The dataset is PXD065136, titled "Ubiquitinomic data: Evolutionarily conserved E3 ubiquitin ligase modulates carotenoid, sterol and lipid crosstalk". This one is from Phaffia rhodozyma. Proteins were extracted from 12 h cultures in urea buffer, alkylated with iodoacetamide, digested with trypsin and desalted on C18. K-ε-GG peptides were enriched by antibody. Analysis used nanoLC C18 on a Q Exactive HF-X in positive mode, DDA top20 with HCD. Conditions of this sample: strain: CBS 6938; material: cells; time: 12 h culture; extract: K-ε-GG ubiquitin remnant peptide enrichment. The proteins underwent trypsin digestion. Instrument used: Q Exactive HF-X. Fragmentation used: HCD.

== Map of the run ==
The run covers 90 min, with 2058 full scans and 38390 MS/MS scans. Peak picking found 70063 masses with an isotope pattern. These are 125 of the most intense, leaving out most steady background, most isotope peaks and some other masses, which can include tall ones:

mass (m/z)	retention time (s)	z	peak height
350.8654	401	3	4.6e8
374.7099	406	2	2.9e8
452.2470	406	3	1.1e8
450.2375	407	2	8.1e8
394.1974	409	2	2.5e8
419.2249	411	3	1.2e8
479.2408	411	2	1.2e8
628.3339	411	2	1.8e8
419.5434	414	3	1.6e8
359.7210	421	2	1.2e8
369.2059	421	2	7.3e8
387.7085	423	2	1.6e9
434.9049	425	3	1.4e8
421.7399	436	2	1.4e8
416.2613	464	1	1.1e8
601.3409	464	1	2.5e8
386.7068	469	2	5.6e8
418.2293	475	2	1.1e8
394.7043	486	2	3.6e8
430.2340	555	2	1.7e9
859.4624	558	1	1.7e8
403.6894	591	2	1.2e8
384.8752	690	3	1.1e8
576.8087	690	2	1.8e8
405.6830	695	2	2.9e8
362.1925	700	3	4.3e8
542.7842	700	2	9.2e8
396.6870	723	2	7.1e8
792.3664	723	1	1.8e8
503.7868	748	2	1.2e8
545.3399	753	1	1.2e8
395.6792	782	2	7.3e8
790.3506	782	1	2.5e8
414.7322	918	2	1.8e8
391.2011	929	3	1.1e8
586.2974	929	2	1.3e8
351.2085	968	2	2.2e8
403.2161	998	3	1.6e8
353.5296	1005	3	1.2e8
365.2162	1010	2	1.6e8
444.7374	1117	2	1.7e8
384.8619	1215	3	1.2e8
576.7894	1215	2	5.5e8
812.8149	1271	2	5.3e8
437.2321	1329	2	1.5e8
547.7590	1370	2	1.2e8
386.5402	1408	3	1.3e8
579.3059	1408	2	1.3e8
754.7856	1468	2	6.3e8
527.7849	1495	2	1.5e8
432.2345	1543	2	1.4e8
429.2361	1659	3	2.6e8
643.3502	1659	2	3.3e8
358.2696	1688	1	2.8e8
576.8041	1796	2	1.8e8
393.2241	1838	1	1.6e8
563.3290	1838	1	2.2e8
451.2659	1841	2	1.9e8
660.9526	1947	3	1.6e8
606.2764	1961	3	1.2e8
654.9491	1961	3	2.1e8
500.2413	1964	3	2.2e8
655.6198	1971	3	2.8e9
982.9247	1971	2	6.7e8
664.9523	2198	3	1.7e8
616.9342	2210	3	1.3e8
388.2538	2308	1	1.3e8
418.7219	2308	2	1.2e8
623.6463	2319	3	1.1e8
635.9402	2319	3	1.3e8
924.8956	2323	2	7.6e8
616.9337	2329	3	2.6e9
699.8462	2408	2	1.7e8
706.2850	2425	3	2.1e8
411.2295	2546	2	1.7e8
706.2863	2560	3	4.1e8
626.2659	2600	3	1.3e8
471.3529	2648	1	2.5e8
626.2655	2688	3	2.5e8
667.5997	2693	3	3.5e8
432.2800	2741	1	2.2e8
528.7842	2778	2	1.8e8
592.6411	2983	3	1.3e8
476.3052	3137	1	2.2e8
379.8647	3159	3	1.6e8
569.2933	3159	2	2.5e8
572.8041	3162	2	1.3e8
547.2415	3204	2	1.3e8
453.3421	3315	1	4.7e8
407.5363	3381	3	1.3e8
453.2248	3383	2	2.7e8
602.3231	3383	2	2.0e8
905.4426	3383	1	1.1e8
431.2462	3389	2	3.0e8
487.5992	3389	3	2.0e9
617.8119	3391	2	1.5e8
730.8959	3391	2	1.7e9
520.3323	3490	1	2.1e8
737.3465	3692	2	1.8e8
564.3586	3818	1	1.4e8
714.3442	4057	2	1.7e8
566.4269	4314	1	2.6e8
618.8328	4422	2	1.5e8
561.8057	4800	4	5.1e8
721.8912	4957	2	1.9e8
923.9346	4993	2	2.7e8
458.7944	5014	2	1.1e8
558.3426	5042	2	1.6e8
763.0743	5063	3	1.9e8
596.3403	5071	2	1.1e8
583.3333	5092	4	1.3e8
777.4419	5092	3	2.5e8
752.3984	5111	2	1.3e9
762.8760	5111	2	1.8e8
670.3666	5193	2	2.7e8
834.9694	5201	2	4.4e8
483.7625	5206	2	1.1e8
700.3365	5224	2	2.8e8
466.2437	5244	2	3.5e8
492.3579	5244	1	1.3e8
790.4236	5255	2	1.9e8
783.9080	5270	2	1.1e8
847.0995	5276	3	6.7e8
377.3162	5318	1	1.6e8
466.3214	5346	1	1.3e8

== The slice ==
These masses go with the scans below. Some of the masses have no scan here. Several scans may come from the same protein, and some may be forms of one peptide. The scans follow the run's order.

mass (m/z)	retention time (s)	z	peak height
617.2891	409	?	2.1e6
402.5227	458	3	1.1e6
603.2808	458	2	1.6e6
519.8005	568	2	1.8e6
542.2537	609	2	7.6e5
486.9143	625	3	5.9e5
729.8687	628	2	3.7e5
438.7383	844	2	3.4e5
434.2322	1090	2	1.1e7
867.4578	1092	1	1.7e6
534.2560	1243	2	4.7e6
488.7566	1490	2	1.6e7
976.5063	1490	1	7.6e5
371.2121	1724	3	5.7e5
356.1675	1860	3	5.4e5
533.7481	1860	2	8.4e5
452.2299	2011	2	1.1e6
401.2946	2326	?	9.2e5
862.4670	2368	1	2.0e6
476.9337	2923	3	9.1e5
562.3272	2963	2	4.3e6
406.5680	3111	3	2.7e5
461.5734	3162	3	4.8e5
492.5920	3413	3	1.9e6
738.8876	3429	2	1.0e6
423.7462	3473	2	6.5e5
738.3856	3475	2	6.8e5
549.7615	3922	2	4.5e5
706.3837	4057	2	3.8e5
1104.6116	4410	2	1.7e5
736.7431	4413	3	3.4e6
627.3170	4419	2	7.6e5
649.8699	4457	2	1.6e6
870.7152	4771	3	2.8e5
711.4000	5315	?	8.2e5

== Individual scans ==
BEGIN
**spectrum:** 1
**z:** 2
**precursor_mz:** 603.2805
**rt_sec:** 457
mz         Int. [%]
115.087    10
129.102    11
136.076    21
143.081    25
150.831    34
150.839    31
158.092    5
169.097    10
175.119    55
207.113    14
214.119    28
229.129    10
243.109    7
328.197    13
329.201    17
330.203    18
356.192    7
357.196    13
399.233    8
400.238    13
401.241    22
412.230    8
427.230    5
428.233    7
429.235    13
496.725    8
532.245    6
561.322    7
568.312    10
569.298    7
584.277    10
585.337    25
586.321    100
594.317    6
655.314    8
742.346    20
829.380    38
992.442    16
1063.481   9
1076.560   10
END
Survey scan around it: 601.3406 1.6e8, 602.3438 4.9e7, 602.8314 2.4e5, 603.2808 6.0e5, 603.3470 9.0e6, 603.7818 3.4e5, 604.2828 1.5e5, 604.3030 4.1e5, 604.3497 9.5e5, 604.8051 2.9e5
Peak identities:
* 412.230 = y3
* 584.277 = y5
* 655.314 = y6
* 742.346 = y7
* 829.380 = y8
* 992.442 = y9
* 496.725 = y9²⁺
* 1063.481 = y10
* 532.245 = y10²⁺
* 143.081 = b2
* 214.119 = b3
* 129.102 = y1-H2O
* 115.087 = a2
* 136.076 = imm. Y
Putative peptide: AAAYSSAGDHQK
Est. probability: 99%
Lower-ranked matches: -
Protein: TPR repeat-containing protein (A0A0F7SEX5, Phaffia rhodozyma)

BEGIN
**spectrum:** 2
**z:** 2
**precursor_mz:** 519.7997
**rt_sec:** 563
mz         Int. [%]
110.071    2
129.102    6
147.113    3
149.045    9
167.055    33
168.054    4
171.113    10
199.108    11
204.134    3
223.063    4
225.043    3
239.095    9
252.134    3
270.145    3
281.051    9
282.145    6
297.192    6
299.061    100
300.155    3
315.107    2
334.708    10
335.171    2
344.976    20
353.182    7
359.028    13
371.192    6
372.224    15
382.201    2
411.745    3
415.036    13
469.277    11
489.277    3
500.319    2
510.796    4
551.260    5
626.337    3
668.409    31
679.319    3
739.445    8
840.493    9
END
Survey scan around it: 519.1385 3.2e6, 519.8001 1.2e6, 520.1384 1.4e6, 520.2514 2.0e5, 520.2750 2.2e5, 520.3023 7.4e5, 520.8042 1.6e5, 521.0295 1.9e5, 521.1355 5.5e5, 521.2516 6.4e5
Peak identities:
* 147.113 = y1
* 204.134 = y2
* 372.224 = y4
* 500.319 = y5
* 668.409 = y7
* 334.708 = y7²⁺
* 739.445 = y8
* 840.493 = y9
* 469.277 = y10²⁺
* 199.108 = b2
* 300.155 = b3
* 371.192 = b4
* 129.102 = y1-H2O
* 411.745 = y9-H2O²⁺
* 282.145 = b3-H2O
* 353.182 = b4-H2O
* 171.113 = a2
* 510.796 = precursor-H2O²⁺
* 252.134 = int(PTA-H2O)
* 270.145 = int(PTA)
* 297.192 = int(PAK)
Putative peptide: TPTAPAKPAGK
Est. probability: 99%
Lower-ranked matches: -
Protein: Uncharacterized protein (A0A0F7SWK6, Phaffia rhodozyma)

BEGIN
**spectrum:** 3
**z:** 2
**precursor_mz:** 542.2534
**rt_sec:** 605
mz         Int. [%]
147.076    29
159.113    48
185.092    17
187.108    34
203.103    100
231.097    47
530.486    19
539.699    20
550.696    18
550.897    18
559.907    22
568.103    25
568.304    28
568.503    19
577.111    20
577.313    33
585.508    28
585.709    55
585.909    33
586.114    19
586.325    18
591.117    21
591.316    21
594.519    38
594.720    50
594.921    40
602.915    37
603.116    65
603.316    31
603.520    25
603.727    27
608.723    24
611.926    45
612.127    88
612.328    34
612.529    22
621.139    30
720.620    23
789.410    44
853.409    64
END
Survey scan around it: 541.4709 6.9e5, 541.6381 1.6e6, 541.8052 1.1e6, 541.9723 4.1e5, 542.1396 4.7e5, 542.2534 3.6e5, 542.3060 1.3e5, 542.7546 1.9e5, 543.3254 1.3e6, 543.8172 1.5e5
Peak identities:
* 853.409 = y8
* 231.097 = b2
* 789.410 = y8-CH4SO
* 203.103 = a2
Putative peptide: TEGNSLM[+15.9949]TSK
Est. probability: 60%
Lower-ranked matches: -
Protein: TPR repeat-containing protein (A0A0F7SEX5, Phaffia rhodozyma), if the peptide is right

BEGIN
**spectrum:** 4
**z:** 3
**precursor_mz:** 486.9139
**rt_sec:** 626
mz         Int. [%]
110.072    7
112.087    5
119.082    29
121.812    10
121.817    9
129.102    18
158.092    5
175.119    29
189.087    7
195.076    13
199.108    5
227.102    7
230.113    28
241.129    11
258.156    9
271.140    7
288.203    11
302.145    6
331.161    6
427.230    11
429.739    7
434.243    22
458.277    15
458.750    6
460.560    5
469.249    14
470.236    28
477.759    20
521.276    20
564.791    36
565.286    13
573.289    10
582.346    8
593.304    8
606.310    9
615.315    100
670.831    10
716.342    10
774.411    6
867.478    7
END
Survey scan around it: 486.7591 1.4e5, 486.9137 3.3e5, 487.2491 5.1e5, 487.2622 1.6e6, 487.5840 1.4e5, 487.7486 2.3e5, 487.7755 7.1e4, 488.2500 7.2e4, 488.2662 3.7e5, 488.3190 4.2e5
Peak identities:
* 175.119 = y1
* 582.346 = y5
* 867.478 = y8
* 434.243 = y8²⁺
* 477.759 = y9²⁺
* 521.276 = y10²⁺
* 564.791 = y11²⁺
* 615.315 = y12²⁺
* 230.113 = b2
* 331.161 = b3
* 158.092 = y1-NH3
* 469.249 = y9-NH3²⁺
* 606.310 = y12-H2O²⁺
* 670.831 = y13-NH3²⁺
* 189.087 = int(TS)
* 199.108 = int(TP)
* 112.087 = imm. R-NH3
Putative peptide: TQTSSSPSTPGRPR
Est. probability: 99%
Lower-ranked matches: -
Protein: Vacuolar sorting protein VPS45 (A0A0F7SJV5, Phaffia rhodozyma)

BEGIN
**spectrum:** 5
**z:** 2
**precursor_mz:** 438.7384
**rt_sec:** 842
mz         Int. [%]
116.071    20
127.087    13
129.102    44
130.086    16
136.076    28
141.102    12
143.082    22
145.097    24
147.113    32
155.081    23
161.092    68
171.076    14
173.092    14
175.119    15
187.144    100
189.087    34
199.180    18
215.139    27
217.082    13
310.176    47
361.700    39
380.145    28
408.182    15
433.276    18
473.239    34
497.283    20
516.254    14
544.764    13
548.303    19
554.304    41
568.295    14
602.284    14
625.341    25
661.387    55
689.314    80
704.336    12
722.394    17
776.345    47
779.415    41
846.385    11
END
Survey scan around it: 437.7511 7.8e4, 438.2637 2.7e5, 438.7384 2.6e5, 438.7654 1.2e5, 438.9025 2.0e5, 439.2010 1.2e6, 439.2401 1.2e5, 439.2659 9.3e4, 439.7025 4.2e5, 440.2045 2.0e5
Peak identities: -
Putative peptide: no reliable match

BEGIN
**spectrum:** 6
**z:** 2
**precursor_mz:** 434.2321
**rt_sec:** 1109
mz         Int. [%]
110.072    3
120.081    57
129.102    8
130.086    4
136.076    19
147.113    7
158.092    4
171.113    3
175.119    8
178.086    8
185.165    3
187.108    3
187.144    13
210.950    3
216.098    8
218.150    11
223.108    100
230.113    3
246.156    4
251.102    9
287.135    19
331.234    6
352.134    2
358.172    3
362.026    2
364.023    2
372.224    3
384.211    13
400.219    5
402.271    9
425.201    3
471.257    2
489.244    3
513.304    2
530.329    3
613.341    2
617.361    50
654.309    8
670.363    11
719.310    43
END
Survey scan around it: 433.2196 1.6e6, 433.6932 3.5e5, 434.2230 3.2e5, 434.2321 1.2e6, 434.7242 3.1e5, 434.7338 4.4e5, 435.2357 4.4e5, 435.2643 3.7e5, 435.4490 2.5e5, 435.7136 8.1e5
Peak identities:
* 147.113 = y1
* 218.150 = y2
* 331.234 = y3
* 402.271 = y4
* 530.329 = y5
* 617.361 = y6
* 251.102 = b2
* 129.102 = y1-H2O
* 130.086 = y1-NH3
* 513.304 = y5-NH3
* 223.108 = a2
* 216.098 = int(SQ)
* 287.135 = int(SQA)
* 400.219 = int(SQAI)
* 136.076 = imm. Y
Putative peptide: SYSQAIAK
Est. probability: 99%
Lower-ranked matches: -
Protein: TPR repeat-containing protein (A0A0F7SEX5, Phaffia rhodozyma)

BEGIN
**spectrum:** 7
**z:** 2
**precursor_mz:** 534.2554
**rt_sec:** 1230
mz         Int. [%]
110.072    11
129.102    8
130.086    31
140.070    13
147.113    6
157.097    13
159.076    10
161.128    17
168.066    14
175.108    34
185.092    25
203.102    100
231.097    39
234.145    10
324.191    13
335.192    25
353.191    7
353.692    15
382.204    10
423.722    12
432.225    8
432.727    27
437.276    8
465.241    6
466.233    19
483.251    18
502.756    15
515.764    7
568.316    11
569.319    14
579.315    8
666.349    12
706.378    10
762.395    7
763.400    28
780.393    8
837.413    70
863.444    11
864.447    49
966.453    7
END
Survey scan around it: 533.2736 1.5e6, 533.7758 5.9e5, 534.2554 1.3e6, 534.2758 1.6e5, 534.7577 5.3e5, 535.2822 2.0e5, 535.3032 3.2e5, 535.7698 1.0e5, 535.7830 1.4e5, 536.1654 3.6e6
Peak identities:
* 147.113 = y1
* 234.145 = y2
* 335.192 = y3
* 466.233 = y4
* 579.315 = y5
* 666.349 = y6
* 780.393 = y7
* 837.413 = y8
* 966.453 = y9
* 231.097 = b2
* 129.102 = y1-H2O
* 130.086 = y1-NH3
* 203.102 = a2
Putative peptide: TEGNSLMTSK
Est. probability: 99%
Lower-ranked matches: -
Protein: TPR repeat-containing protein (A0A0F7SEX5, Phaffia rhodozyma)

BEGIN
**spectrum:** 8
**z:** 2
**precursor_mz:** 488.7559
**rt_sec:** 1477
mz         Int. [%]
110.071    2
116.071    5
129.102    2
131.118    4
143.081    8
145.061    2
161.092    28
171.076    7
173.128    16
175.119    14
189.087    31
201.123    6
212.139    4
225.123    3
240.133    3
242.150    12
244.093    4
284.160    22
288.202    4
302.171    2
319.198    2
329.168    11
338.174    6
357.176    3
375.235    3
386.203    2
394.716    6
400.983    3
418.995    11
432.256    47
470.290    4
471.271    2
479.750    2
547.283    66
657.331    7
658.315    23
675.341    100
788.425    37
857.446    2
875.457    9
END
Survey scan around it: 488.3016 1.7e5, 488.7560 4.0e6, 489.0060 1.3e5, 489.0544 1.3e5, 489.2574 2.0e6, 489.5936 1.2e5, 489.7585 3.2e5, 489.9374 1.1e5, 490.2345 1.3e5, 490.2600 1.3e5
Peak identities:
* 175.119 = y1
* 288.202 = y2
* 375.235 = y3
* 432.256 = y4
* 547.283 = y5
* 675.341 = y6
* 338.174 = y6²⁺
* 788.425 = y7
* 394.716 = y7²⁺
* 875.457 = y8
* 189.087 = b2
* 302.171 = b3
* 657.331 = y6-H2O
* 658.315 = y6-NH3
* 329.168 = y6-H2O²⁺
* 386.203 = y7-NH3²⁺
* 857.446 = y8-H2O
* 171.076 = b2-H2O
* 284.160 = b3-H2O
* 161.092 = a2
* 479.750 = precursor-H2O²⁺
* 145.061 = int(GS)
* 173.128 = int(SI-CO)
* 201.123 = int(SI)
* 242.150 = int(IQ)
* 244.093 = int(QD)
* 357.176 = int(IQD)
Putative peptide: TSIQDGSIR
Est. probability: 99%
Lower-ranked matches: -
Protein: TPR repeat-containing protein (A0A0F7SEX5, Phaffia rhodozyma)

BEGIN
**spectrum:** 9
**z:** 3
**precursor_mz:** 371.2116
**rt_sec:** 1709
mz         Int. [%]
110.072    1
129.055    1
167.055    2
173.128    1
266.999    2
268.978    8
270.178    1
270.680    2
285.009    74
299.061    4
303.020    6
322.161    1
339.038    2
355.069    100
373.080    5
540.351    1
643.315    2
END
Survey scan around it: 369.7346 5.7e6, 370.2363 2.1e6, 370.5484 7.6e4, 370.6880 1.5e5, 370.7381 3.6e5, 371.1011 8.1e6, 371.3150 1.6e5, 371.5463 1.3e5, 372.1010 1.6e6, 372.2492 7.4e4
Peak identities:
* 110.072 = imm. H
Putative peptide: GLAHGTSSIIR
Est. probability: 60%
Lower-ranked matches: -
Protein: Mitochondrial tricarboxylate transporter (A0A0F7SFK5, Phaffia rhodozyma), if the peptide is right

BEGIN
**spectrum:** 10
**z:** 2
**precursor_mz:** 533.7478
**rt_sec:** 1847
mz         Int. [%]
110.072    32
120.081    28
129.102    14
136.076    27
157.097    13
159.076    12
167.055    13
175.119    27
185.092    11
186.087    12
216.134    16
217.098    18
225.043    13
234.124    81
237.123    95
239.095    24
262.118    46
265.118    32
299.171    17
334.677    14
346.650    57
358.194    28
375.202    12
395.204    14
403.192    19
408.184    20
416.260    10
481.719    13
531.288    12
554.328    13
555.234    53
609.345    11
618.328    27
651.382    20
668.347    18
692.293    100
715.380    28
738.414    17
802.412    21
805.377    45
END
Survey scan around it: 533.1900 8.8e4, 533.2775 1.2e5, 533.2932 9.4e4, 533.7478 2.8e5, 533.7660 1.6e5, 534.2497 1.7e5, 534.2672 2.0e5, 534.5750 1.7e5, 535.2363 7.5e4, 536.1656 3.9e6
Peak identities:
* 175.119 = y1
* 395.204 = y3
* 555.234 = y4
* 692.293 = y5
* 346.650 = y5²⁺
* 805.377 = y6
* 403.192 = y6²⁺
* 262.118 = b2
* 375.202 = b3
* 234.124 = a2
* 110.072 = imm. H
* 120.081 = imm. F
* 136.076 = imm. Y
Putative peptide: NFIHC[+57.0215]GYR
Est. probability: 99%
Lower-ranked matches: -
Protein: Mitochondrial tricarboxylate transporter (A0A0F7SFK5, Phaffia rhodozyma)

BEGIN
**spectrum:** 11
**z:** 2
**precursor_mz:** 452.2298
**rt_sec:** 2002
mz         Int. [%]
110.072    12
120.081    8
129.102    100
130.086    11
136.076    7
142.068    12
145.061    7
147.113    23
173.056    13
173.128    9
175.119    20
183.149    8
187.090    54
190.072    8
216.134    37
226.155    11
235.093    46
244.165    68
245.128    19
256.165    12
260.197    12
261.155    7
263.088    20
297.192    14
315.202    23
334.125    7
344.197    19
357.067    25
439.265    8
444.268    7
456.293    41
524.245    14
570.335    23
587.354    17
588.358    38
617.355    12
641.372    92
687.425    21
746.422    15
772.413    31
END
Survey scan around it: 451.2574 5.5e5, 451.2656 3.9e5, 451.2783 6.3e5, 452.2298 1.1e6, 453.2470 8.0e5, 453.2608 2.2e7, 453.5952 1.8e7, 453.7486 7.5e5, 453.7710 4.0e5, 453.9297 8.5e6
Peak identities:
* 175.119 = y1
* 456.293 = y4
* 570.335 = y5
* 641.372 = y6
* 772.413 = y7
* 263.088 = b2
* 334.125 = b3
* 439.265 = y4-NH3
* 235.093 = a2
Putative peptide: MMANPAIR
Est. probability: 99%
Lower-ranked matches: -
Protein: TPR repeat-containing protein (A0A0F7SEX5, Phaffia rhodozyma)

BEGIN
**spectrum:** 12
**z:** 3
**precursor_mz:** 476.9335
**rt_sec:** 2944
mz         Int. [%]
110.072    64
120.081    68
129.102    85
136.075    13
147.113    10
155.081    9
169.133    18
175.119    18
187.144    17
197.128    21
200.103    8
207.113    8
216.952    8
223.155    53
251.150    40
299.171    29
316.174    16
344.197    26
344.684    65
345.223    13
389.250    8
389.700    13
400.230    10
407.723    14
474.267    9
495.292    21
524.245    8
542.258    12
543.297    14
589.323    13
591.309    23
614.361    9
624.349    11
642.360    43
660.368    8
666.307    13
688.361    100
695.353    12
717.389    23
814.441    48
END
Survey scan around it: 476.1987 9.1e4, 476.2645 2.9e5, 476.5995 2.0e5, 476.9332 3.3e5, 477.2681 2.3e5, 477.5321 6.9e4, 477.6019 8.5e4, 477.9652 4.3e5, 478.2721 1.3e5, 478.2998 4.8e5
Peak identities:
* 147.113 = y1
* 389.250 = y2
* 591.309 = y4
* 688.361 = y5
* 344.684 = y5²⁺
* 200.103 = b2
* 299.171 = b3
* 495.292 = b5
* 642.360 = b6
* 129.102 = y1-H2O
* 624.349 = b6-H2O
* 614.361 = a6
* 344.197 = int(PVF)
* 542.258 = int(PDSK[+114.0429])
* 120.081 = imm. F
Putative peptide: QAVPVFVPDSK[+114.0429]K
Est. probability: 98%
Lower-ranked matches: -
Protein: non-specific serine/threonine protein kinase (A0A0F7SIS0, Phaffia rhodozyma)

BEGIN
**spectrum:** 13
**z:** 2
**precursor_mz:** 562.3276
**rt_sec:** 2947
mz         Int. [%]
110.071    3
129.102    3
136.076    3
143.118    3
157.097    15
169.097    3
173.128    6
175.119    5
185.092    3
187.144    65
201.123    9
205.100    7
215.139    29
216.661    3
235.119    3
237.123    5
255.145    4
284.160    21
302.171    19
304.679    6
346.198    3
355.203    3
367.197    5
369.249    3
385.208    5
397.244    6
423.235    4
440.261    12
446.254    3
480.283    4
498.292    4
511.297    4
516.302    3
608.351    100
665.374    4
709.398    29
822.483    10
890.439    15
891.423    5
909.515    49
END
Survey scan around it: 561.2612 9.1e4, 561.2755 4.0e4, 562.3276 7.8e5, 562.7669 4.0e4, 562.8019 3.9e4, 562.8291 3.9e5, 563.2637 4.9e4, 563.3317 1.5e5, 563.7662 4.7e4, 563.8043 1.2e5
Peak identities:
* 175.119 = y1
* 440.261 = y4
* 511.297 = y5
* 608.351 = y6
* 304.679 = y6²⁺
* 709.398 = y7
* 355.203 = y7²⁺
* 822.483 = y8
* 909.515 = y9
* 215.139 = b2
* 302.171 = b3
* 516.302 = b5
* 255.145 = y2-NH3
* 423.235 = y4-NH3
* 346.198 = y7-H2O²⁺
* 446.254 = y9-H2O²⁺
* 284.160 = b3-H2O
* 397.244 = b4-H2O
* 498.292 = b5-H2O
* 187.144 = a2
* 169.097 = int(PA)
* 173.128 = int(LS-CO)
* 201.123 = int(LS)
* 367.197 = int(TPAP)
Putative peptide: TLSLTPAPAPR
Est. probability: 99%
Lower-ranked matches: -
Protein: Uncharacterized protein (A0A0F7SWK6, Phaffia rhodozyma)

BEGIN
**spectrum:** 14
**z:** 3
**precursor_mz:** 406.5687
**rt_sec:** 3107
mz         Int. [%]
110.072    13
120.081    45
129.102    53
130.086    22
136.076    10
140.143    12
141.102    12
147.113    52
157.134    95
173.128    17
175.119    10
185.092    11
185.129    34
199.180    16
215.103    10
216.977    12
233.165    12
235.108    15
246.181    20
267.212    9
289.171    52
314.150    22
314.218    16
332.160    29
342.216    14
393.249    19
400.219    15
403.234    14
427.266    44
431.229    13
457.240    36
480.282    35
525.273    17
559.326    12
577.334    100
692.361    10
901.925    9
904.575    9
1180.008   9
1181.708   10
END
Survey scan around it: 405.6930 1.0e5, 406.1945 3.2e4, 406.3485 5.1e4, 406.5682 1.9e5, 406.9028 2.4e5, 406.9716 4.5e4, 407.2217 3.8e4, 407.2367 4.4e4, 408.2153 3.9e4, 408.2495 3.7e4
Peak identities:
* 147.113 = y1
* 246.181 = y2
* 393.249 = y3
* 480.282 = y4
* 577.334 = y5
* 289.171 = y5²⁺
* 692.361 = y6
* 185.129 = b2
* 427.266 = b3
* 129.102 = y1-H2O
* 130.086 = y1-NH3
* 559.326 = y5-H2O
* 157.134 = a2
* 185.092 = int(PS)
* 215.103 = int(VD)
* 235.108 = int(SF)
* 314.150 = int(PSF-H2O)
* 314.218 = int(K[+114.0429]V-CO)
* 332.160 = int(PSF)
* 342.216 = int(K[+114.0429]V)
* 431.229 = int(PSFV)
* 457.240 = int(K[+114.0429]VD)
* 120.081 = imm. F
Putative peptide: ALK[+114.0429]VDPSFVK
Est. probability: 99%
Lower-ranked matches: -
Protein: TPR repeat-containing protein (A0A0F7SEX5, Phaffia rhodozyma)

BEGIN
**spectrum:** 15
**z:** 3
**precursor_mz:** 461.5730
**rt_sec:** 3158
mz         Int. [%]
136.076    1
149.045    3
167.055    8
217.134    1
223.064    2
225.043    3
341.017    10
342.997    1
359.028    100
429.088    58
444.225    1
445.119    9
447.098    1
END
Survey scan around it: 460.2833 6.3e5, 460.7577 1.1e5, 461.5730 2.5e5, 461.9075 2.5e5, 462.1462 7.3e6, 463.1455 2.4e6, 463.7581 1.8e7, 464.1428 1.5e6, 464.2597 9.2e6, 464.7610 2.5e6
Peak identities:
* 136.076 = imm. Y
Putative peptide: VDPSFVK[+114.0429]AYSR
Est. probability: 60%
Lower-ranked matches: -
Protein: TPR repeat-containing protein (A0A0F7SEX5, Phaffia rhodozyma), if the peptide is right

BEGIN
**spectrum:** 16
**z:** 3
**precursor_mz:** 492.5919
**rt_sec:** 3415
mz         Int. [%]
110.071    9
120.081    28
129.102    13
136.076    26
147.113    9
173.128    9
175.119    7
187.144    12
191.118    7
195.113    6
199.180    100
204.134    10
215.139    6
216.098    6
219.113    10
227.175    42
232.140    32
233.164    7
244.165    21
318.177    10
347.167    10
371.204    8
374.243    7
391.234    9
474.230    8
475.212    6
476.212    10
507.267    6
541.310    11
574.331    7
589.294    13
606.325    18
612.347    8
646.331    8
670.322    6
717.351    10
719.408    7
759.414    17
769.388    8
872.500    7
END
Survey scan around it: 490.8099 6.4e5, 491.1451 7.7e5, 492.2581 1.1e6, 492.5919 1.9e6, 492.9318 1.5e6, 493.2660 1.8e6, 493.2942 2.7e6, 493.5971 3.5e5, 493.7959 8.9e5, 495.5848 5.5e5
Peak identities:
* 147.113 = y1
* 244.165 = y2
* 391.234 = y3
* 606.325 = y5
* 719.408 = y6
* 507.267 = b5
* 129.102 = y1-H2O
* 589.294 = y5-NH3
* 110.071 = imm. H
* 120.081 = imm. F
* 136.076 = imm. Y
Putative peptide: LGHAQYSLSQFPK
Est. probability: 99%
Lower-ranked matches: -
Protein: TPR repeat-containing protein (A0A0F7SEX5, Phaffia rhodozyma)

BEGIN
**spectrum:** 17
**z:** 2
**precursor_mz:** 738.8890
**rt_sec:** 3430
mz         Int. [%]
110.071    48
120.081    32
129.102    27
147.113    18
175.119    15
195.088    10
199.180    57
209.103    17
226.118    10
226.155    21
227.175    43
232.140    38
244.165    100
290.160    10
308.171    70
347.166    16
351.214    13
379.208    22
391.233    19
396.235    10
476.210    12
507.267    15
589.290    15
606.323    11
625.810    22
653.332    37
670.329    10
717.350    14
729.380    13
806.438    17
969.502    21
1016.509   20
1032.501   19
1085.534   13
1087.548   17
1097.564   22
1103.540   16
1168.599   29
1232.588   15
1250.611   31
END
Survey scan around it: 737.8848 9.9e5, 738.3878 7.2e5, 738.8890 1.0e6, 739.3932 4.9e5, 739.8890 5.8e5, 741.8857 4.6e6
Peak identities:
* 147.113 = y1
* 244.165 = y2
* 391.233 = y3
* 606.323 = y5
* 806.438 = y7
* 969.502 = y8
* 1097.564 = y9
* 1168.599 = y10
* 653.332 = y11²⁺
* 308.171 = b3
* 379.208 = b4
* 507.267 = b5
* 670.329 = b6
* 1085.534 = b10
* 129.102 = y1-H2O
* 226.155 = y2-H2O
* 290.160 = b3-H2O
* 351.214 = a4
* 729.380 = precursor-H2O²⁺
* 195.088 = int(GH)
* 209.103 = int(HA)
* 110.071 = imm. H
* 120.081 = imm. F
Putative peptide: LGHAQYSLSQFPK with an M+1 precursor
Est. probability: 99%
Lower-ranked matches: -
Protein: TPR repeat-containing protein (A0A0F7SEX5, Phaffia rhodozyma)

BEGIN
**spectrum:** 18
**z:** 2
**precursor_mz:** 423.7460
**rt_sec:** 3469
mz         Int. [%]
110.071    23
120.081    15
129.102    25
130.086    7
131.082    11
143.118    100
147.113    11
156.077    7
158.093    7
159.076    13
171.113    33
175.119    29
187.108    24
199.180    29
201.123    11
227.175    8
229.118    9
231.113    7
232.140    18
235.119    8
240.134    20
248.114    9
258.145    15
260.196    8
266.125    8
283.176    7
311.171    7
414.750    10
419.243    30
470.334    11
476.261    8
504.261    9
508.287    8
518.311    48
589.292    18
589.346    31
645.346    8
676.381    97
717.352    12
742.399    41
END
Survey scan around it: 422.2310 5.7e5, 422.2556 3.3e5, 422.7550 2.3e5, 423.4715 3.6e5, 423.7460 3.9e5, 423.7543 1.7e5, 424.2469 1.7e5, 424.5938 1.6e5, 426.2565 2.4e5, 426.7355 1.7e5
Peak identities:
* 175.119 = y1
* 419.243 = y3
* 518.311 = y4
* 589.346 = y5
* 676.381 = y6
* 171.113 = b2
* 258.145 = b3
* 158.093 = y1-NH3
* 240.134 = b3-H2O
* 311.171 = b4-H2O
* 143.118 = a2
* 131.082 = int(SA-CO)
* 159.076 = int(SA)
* 201.123 = int(LS)
Putative peptide: GLSAVMLR
Est. probability: 99%
Lower-ranked matches: -
Protein: Mitochondrial tricarboxylate transporter (A0A0F7SFK5, Phaffia rhodozyma)

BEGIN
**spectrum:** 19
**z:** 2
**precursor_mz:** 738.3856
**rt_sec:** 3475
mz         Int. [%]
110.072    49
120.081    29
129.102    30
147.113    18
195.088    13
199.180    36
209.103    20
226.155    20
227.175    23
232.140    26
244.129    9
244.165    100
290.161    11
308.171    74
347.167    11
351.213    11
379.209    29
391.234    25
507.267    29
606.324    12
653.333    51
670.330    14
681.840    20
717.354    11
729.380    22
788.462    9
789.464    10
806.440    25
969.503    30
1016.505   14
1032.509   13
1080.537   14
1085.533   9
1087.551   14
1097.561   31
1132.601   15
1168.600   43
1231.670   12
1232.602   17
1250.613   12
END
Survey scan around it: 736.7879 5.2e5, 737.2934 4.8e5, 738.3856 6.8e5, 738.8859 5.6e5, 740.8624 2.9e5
The same neutral mass as scan 16, at another charge. Shared peaks include that scan's b5, y1, y2, y3 and y5.
Peak identities:
* 147.113 = y1
* 244.165 = y2
* 391.234 = y3
* 606.324 = y5
* 806.440 = y7
* 969.503 = y8
* 1097.561 = y9
* 1168.600 = y10
* 653.333 = y11²⁺
* 681.840 = y12²⁺
* 308.171 = b3
* 379.209 = b4
* 507.267 = b5
* 670.330 = b6
* 1085.533 = b10
* 1232.602 = b11
* 129.102 = y1-H2O
* 226.155 = y2-H2O
* 1080.537 = y9-NH3
* 290.161 = b3-H2O
* 351.213 = a4
* 729.380 = precursor-H2O²⁺
* 195.088 = int(GH)
* 209.103 = int(HA)
* 110.072 = imm. H
* 120.081 = imm. F
Putative peptide: LGHAQYSLSQFPK
Est. probability: 99%
Lower-ranked matches: -
Protein: TPR repeat-containing protein (A0A0F7SEX5, Phaffia rhodozyma)

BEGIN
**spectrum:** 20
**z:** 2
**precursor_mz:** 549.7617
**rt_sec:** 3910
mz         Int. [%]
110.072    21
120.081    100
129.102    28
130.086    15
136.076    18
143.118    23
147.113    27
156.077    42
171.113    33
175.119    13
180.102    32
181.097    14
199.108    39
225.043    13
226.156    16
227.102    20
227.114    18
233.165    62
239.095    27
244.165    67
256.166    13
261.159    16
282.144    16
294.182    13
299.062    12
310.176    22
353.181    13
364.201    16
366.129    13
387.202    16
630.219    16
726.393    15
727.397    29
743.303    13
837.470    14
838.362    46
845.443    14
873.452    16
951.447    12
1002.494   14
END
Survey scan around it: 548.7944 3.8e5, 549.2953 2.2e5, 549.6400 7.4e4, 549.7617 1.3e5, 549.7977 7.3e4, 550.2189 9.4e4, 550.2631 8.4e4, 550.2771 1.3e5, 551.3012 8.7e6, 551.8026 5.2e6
Peak identities:
* 147.113 = y1
* 310.176 = y2
* 838.362 = y6
* 951.447 = y7
* 261.159 = b2
* 129.102 = y1-H2O
* 130.086 = y1-NH3
* 233.165 = a2
* 366.129 = int(SYD)
* 120.081 = imm. F
* 136.076 = imm. Y
Putative peptide: FLSYDYYK
Est. probability: 99%
Lower-ranked matches: -
Protein: Mitochondrial tricarboxylate transporter (A0A0F7SFK5, Phaffia rhodozyma)

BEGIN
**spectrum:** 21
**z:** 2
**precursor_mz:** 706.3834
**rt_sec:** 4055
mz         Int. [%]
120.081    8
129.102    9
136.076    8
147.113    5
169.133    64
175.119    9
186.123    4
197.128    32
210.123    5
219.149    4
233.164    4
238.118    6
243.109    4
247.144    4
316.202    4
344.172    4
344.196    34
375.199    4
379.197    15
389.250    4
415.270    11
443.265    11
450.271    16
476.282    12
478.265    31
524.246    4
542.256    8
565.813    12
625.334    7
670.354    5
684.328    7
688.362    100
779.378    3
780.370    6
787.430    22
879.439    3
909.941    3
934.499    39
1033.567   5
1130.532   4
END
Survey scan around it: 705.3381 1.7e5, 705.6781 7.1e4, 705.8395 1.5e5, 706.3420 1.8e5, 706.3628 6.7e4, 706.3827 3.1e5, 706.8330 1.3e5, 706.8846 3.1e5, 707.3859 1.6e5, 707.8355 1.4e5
Relative to scan 12, the neutral mass is about 17.03 Da lighter. The peaks in common include that scan's y1, y2 and y5. Shifted by that mass: that scan's b5 to 478.265, b6 to 625.334.
Peak identities:
* 147.113 = y1
* 389.250 = y2
* 476.282 = y3
* 688.362 = y5
* 787.430 = y6
* 934.499 = y7
* 1033.567 = y8
* 565.813 = y9²⁺
* 379.197 = b4
* 478.265 = b5
* 625.334 = b6
* 129.102 = y1-H2O
* 670.354 = y5-H2O
* 450.271 = a5
* 169.133 = int(VP-CO)
* 197.128 = int(VP)
* 219.149 = int(VF-CO)
* 247.144 = int(VF)
* 344.196 = int(PVF)
* 443.265 = int(VPVF)
* 542.256 = int(PDSK[+114.0429])
* 120.081 = imm. F
Putative peptide: [-17.0265]-QAVPVFVPDSK[+114.0429]K
Est. probability: 99%
Lower-ranked matches: -
Protein: non-specific serine/threonine protein kinase (A0A0F7SIS0, Phaffia rhodozyma)

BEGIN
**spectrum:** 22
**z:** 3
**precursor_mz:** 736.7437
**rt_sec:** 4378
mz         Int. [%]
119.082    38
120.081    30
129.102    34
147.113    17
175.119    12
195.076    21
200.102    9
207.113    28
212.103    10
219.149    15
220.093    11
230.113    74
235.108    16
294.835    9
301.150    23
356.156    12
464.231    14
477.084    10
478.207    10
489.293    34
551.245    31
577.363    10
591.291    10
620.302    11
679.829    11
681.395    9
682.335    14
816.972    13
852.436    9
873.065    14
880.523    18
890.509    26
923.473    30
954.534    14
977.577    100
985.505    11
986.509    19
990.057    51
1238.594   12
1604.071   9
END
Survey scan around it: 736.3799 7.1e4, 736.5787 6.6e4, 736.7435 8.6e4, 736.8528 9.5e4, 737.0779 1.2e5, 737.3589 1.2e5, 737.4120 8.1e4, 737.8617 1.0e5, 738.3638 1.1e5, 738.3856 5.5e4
Peak identities:
* 175.119 = y1
* 880.523 = y8
* 977.577 = y9
* 489.293 = y9²⁺
* 681.395 = y13²⁺
* 816.972 = y16²⁺
* 890.509 = y17²⁺
* 954.534 = y18²⁺
* 990.057 = y19²⁺
* 230.113 = b2
* 301.150 = b3
* 212.103 = b2-H2O
* 200.102 = int(QA)
* 120.081 = imm. F
Putative peptide: TQAQFTAVAGQKPPGPVEIIR
Est. probability: 90%
Lower-ranked matches: -
Protein: Mitochondrial tricarboxylate transporter (A0A0F7SFK5, Phaffia rhodozyma)

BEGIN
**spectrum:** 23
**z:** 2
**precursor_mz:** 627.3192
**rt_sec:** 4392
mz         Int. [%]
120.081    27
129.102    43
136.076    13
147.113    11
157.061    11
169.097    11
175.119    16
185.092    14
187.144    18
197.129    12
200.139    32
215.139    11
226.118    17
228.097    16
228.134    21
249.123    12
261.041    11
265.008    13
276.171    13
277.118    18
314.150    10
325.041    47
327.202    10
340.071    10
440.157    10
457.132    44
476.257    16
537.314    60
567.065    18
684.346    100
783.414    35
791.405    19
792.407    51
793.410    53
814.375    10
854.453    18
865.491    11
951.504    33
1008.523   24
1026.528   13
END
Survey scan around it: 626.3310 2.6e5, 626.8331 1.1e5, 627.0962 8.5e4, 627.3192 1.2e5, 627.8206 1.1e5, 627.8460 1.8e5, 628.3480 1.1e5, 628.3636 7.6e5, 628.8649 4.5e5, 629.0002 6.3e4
Peak identities:
* 175.119 = y1
* 684.346 = y6
* 783.414 = y7
* 854.453 = y8
* 951.504 = y9
* 476.257 = y9²⁺
* 1008.523 = y10
* 157.061 = b2-H2O
* 228.097 = b3-H2O
* 226.118 = int(AGP)
* 228.134 = int(AVG)
* 120.081 = imm. F
Putative peptide: SSAGPAVGFFTGR
Est. probability: 99%
Lower-ranked matches: -
Protein: Uncharacterized protein (A0A0F7SWK6, Phaffia rhodozyma)

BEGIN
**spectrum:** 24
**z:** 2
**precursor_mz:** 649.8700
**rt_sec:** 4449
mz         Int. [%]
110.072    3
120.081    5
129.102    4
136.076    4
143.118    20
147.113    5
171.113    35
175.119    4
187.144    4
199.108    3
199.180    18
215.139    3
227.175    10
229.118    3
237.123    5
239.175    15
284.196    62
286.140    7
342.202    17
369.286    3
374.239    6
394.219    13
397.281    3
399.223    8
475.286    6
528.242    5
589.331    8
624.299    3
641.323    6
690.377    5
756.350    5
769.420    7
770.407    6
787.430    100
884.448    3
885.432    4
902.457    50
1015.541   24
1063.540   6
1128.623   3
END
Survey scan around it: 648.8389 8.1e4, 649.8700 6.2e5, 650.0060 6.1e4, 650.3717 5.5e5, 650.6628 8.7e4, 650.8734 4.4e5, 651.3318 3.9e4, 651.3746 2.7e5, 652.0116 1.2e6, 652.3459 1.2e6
Peak identities:
* 147.113 = y1
* 374.239 = y3
* 475.286 = y4
* 589.331 = y5
* 690.377 = y6
* 787.430 = y7
* 394.219 = y7²⁺
* 902.457 = y8
* 1015.541 = y9
* 1128.623 = y10
* 171.113 = b2
* 284.196 = b3
* 397.281 = b4
* 129.102 = y1-H2O
* 769.420 = y7-H2O
* 770.407 = y7-NH3
* 884.448 = y8-H2O
* 885.432 = y8-NH3
* 143.118 = a2
* 369.286 = a4
* 199.108 = int(PT)
* 199.180 = int(LL-CO)
* 227.175 = int(LL)
* 229.118 = int(LD)
* 342.202 = int(LLD)
* 528.242 = int(PTNTN)
* 641.323 = int(PTNTNL)
Putative peptide: GLLLDPTNTNLK
Est. probability: 99%
Lower-ranked matches: -
Protein: TPR repeat-containing protein (A0A0F7SEX5, Phaffia rhodozyma)

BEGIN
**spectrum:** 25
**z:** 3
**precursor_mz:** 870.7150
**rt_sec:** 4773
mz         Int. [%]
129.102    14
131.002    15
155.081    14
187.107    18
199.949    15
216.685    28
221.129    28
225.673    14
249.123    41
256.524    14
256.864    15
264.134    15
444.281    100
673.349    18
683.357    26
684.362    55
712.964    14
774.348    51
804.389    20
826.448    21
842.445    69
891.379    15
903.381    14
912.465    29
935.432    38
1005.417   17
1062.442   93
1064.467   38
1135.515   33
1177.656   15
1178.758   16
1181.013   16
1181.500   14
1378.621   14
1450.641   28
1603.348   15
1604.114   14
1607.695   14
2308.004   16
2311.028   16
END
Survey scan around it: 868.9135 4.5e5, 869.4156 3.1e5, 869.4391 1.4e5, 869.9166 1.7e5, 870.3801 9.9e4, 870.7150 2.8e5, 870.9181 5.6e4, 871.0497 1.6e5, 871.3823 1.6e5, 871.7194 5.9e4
Peak identities:
* 444.281 = y4
* 673.349 = y6
* 804.389 = y7
* 935.432 = y8
* 1064.467 = y9
* 1135.515 = y10
* 1450.641 = y13
* 774.348 = y14²⁺
* 891.379 = b8
* 1005.417 = b10
* 1062.442 = b11
* 903.381 = b18²⁺
* 129.102 = y1-H2O
* 155.081 = int(GP)
Putative peptide: GMAERMQSGGGPPSMAEMMNDPSLK with an M+1 precursor
Est. probability: 90%
Lower-ranked matches: -
Protein: TPR repeat-containing protein (A0A0F7SEX5, Phaffia rhodozyma)

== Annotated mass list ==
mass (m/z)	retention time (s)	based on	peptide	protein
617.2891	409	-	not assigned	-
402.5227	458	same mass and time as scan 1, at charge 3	AAAYSSAGDHQK	TPR repeat-containing protein (A0A0F7SEX5)
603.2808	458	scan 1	AAAYSSAGDHQK	TPR repeat-containing protein (A0A0F7SEX5)
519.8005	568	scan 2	TPTAPAKPAGK	Uncharacterized protein (A0A0F7SWK6)
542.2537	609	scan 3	TEGNSLM[+15.9949]TSK (uncertain)	TPR repeat-containing protein (A0A0F7SEX5), if the peptide is right
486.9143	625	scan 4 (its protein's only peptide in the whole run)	TQTSSSPSTPGRPR	Vacuolar sorting protein VPS45 (A0A0F7SJV5) (rests on one peptide)
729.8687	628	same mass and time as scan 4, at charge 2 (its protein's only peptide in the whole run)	TQTSSSPSTPGRPR	Vacuolar sorting protein VPS45 (A0A0F7SJV5) (rests on one peptide)
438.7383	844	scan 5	not assigned	-
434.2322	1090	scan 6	SYSQAIAK	TPR repeat-containing protein (A0A0F7SEX5)
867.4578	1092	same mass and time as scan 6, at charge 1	SYSQAIAK	TPR repeat-containing protein (A0A0F7SEX5)
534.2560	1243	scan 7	TEGNSLMTSK	TPR repeat-containing protein (A0A0F7SEX5)
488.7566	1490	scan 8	TSIQDGSIR	TPR repeat-containing protein (A0A0F7SEX5)
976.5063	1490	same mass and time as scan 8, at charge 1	TSIQDGSIR	TPR repeat-containing protein (A0A0F7SEX5)
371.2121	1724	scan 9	GLAHGTSSIIR (uncertain)	Mitochondrial tricarboxylate transporter (A0A0F7SFK5), if the peptide is right
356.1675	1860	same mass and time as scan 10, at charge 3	NFIHC[+57.0215]GYR	Mitochondrial tricarboxylate transporter (A0A0F7SFK5)
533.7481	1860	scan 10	NFIHC[+57.0215]GYR	Mitochondrial tricarboxylate transporter (A0A0F7SFK5)
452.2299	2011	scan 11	MMANPAIR	TPR repeat-containing protein (A0A0F7SEX5)
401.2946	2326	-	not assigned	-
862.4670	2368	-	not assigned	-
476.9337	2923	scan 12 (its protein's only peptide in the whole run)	QAVPVFVPDSK[+114.0429]K	non-specific serine/threonine protein kinase (A0A0F7SIS0) (rests on one peptide)
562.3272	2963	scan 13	TLSLTPAPAPR	Uncharacterized protein (A0A0F7SWK6)
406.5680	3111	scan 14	ALK[+114.0429]VDPSFVK	TPR repeat-containing protein (A0A0F7SEX5)
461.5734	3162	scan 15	VDPSFVK[+114.0429]AYSR (uncertain)	TPR repeat-containing protein (A0A0F7SEX5), if the peptide is right
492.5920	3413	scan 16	LGHAQYSLSQFPK	TPR repeat-containing protein (A0A0F7SEX5)
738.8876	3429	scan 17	LGHAQYSLSQFPK with an M+1 precursor	TPR repeat-containing protein (A0A0F7SEX5)
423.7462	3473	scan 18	GLSAVMLR	Mitochondrial tricarboxylate transporter (A0A0F7SFK5)
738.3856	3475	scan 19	LGHAQYSLSQFPK	TPR repeat-containing protein (A0A0F7SEX5)
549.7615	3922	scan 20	FLSYDYYK	Mitochondrial tricarboxylate transporter (A0A0F7SFK5)
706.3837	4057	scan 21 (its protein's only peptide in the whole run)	[-17.0265]-QAVPVFVPDSK[+114.0429]K	non-specific serine/threonine protein kinase (A0A0F7SIS0) (rests on one peptide)
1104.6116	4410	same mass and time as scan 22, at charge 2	TQAQFTAVAGQKPPGPVEIIR	Mitochondrial tricarboxylate transporter (A0A0F7SFK5)
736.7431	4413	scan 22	TQAQFTAVAGQKPPGPVEIIR	Mitochondrial tricarboxylate transporter (A0A0F7SFK5)
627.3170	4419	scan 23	SSAGPAVGFFTGR	Uncharacterized protein (A0A0F7SWK6)
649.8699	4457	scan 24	GLLLDPTNTNLK	TPR repeat-containing protein (A0A0F7SEX5)
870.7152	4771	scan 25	GMAERMQSGGGPPSMAEMMNDPSLK with an M+1 precursor	TPR repeat-containing protein (A0A0F7SEX5)
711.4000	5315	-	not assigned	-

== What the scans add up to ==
- Scans 1, 6, 7, 8, 11, 14, 16, 17, 19, 24 and 25: 9 peptides of TPR repeat-containing protein (A0A0F7SEX5, Phaffia rhodozyma). These scans cover residues 18-26, 114-131, 150-161, 169-178, 183-195, 203-214 and 303-335 of its 346 residues. Scans 3 and 15 may belong here too.
- Scans 2, 13 and 23: 3 peptides of Uncharacterized protein (A0A0F7SWK6, Phaffia rhodozyma). These scans cover residues 4-14, 199-209 and 271-283 of its 286 residues.
- Scans 10, 18, 20 and 22: 4 peptides of Mitochondrial tricarboxylate transporter (A0A0F7SFK5, Phaffia rhodozyma). These scans cover residues 36-56, 86-93, 167-174 and 244-251 of its 298 residues. Scan 9 may belong here too.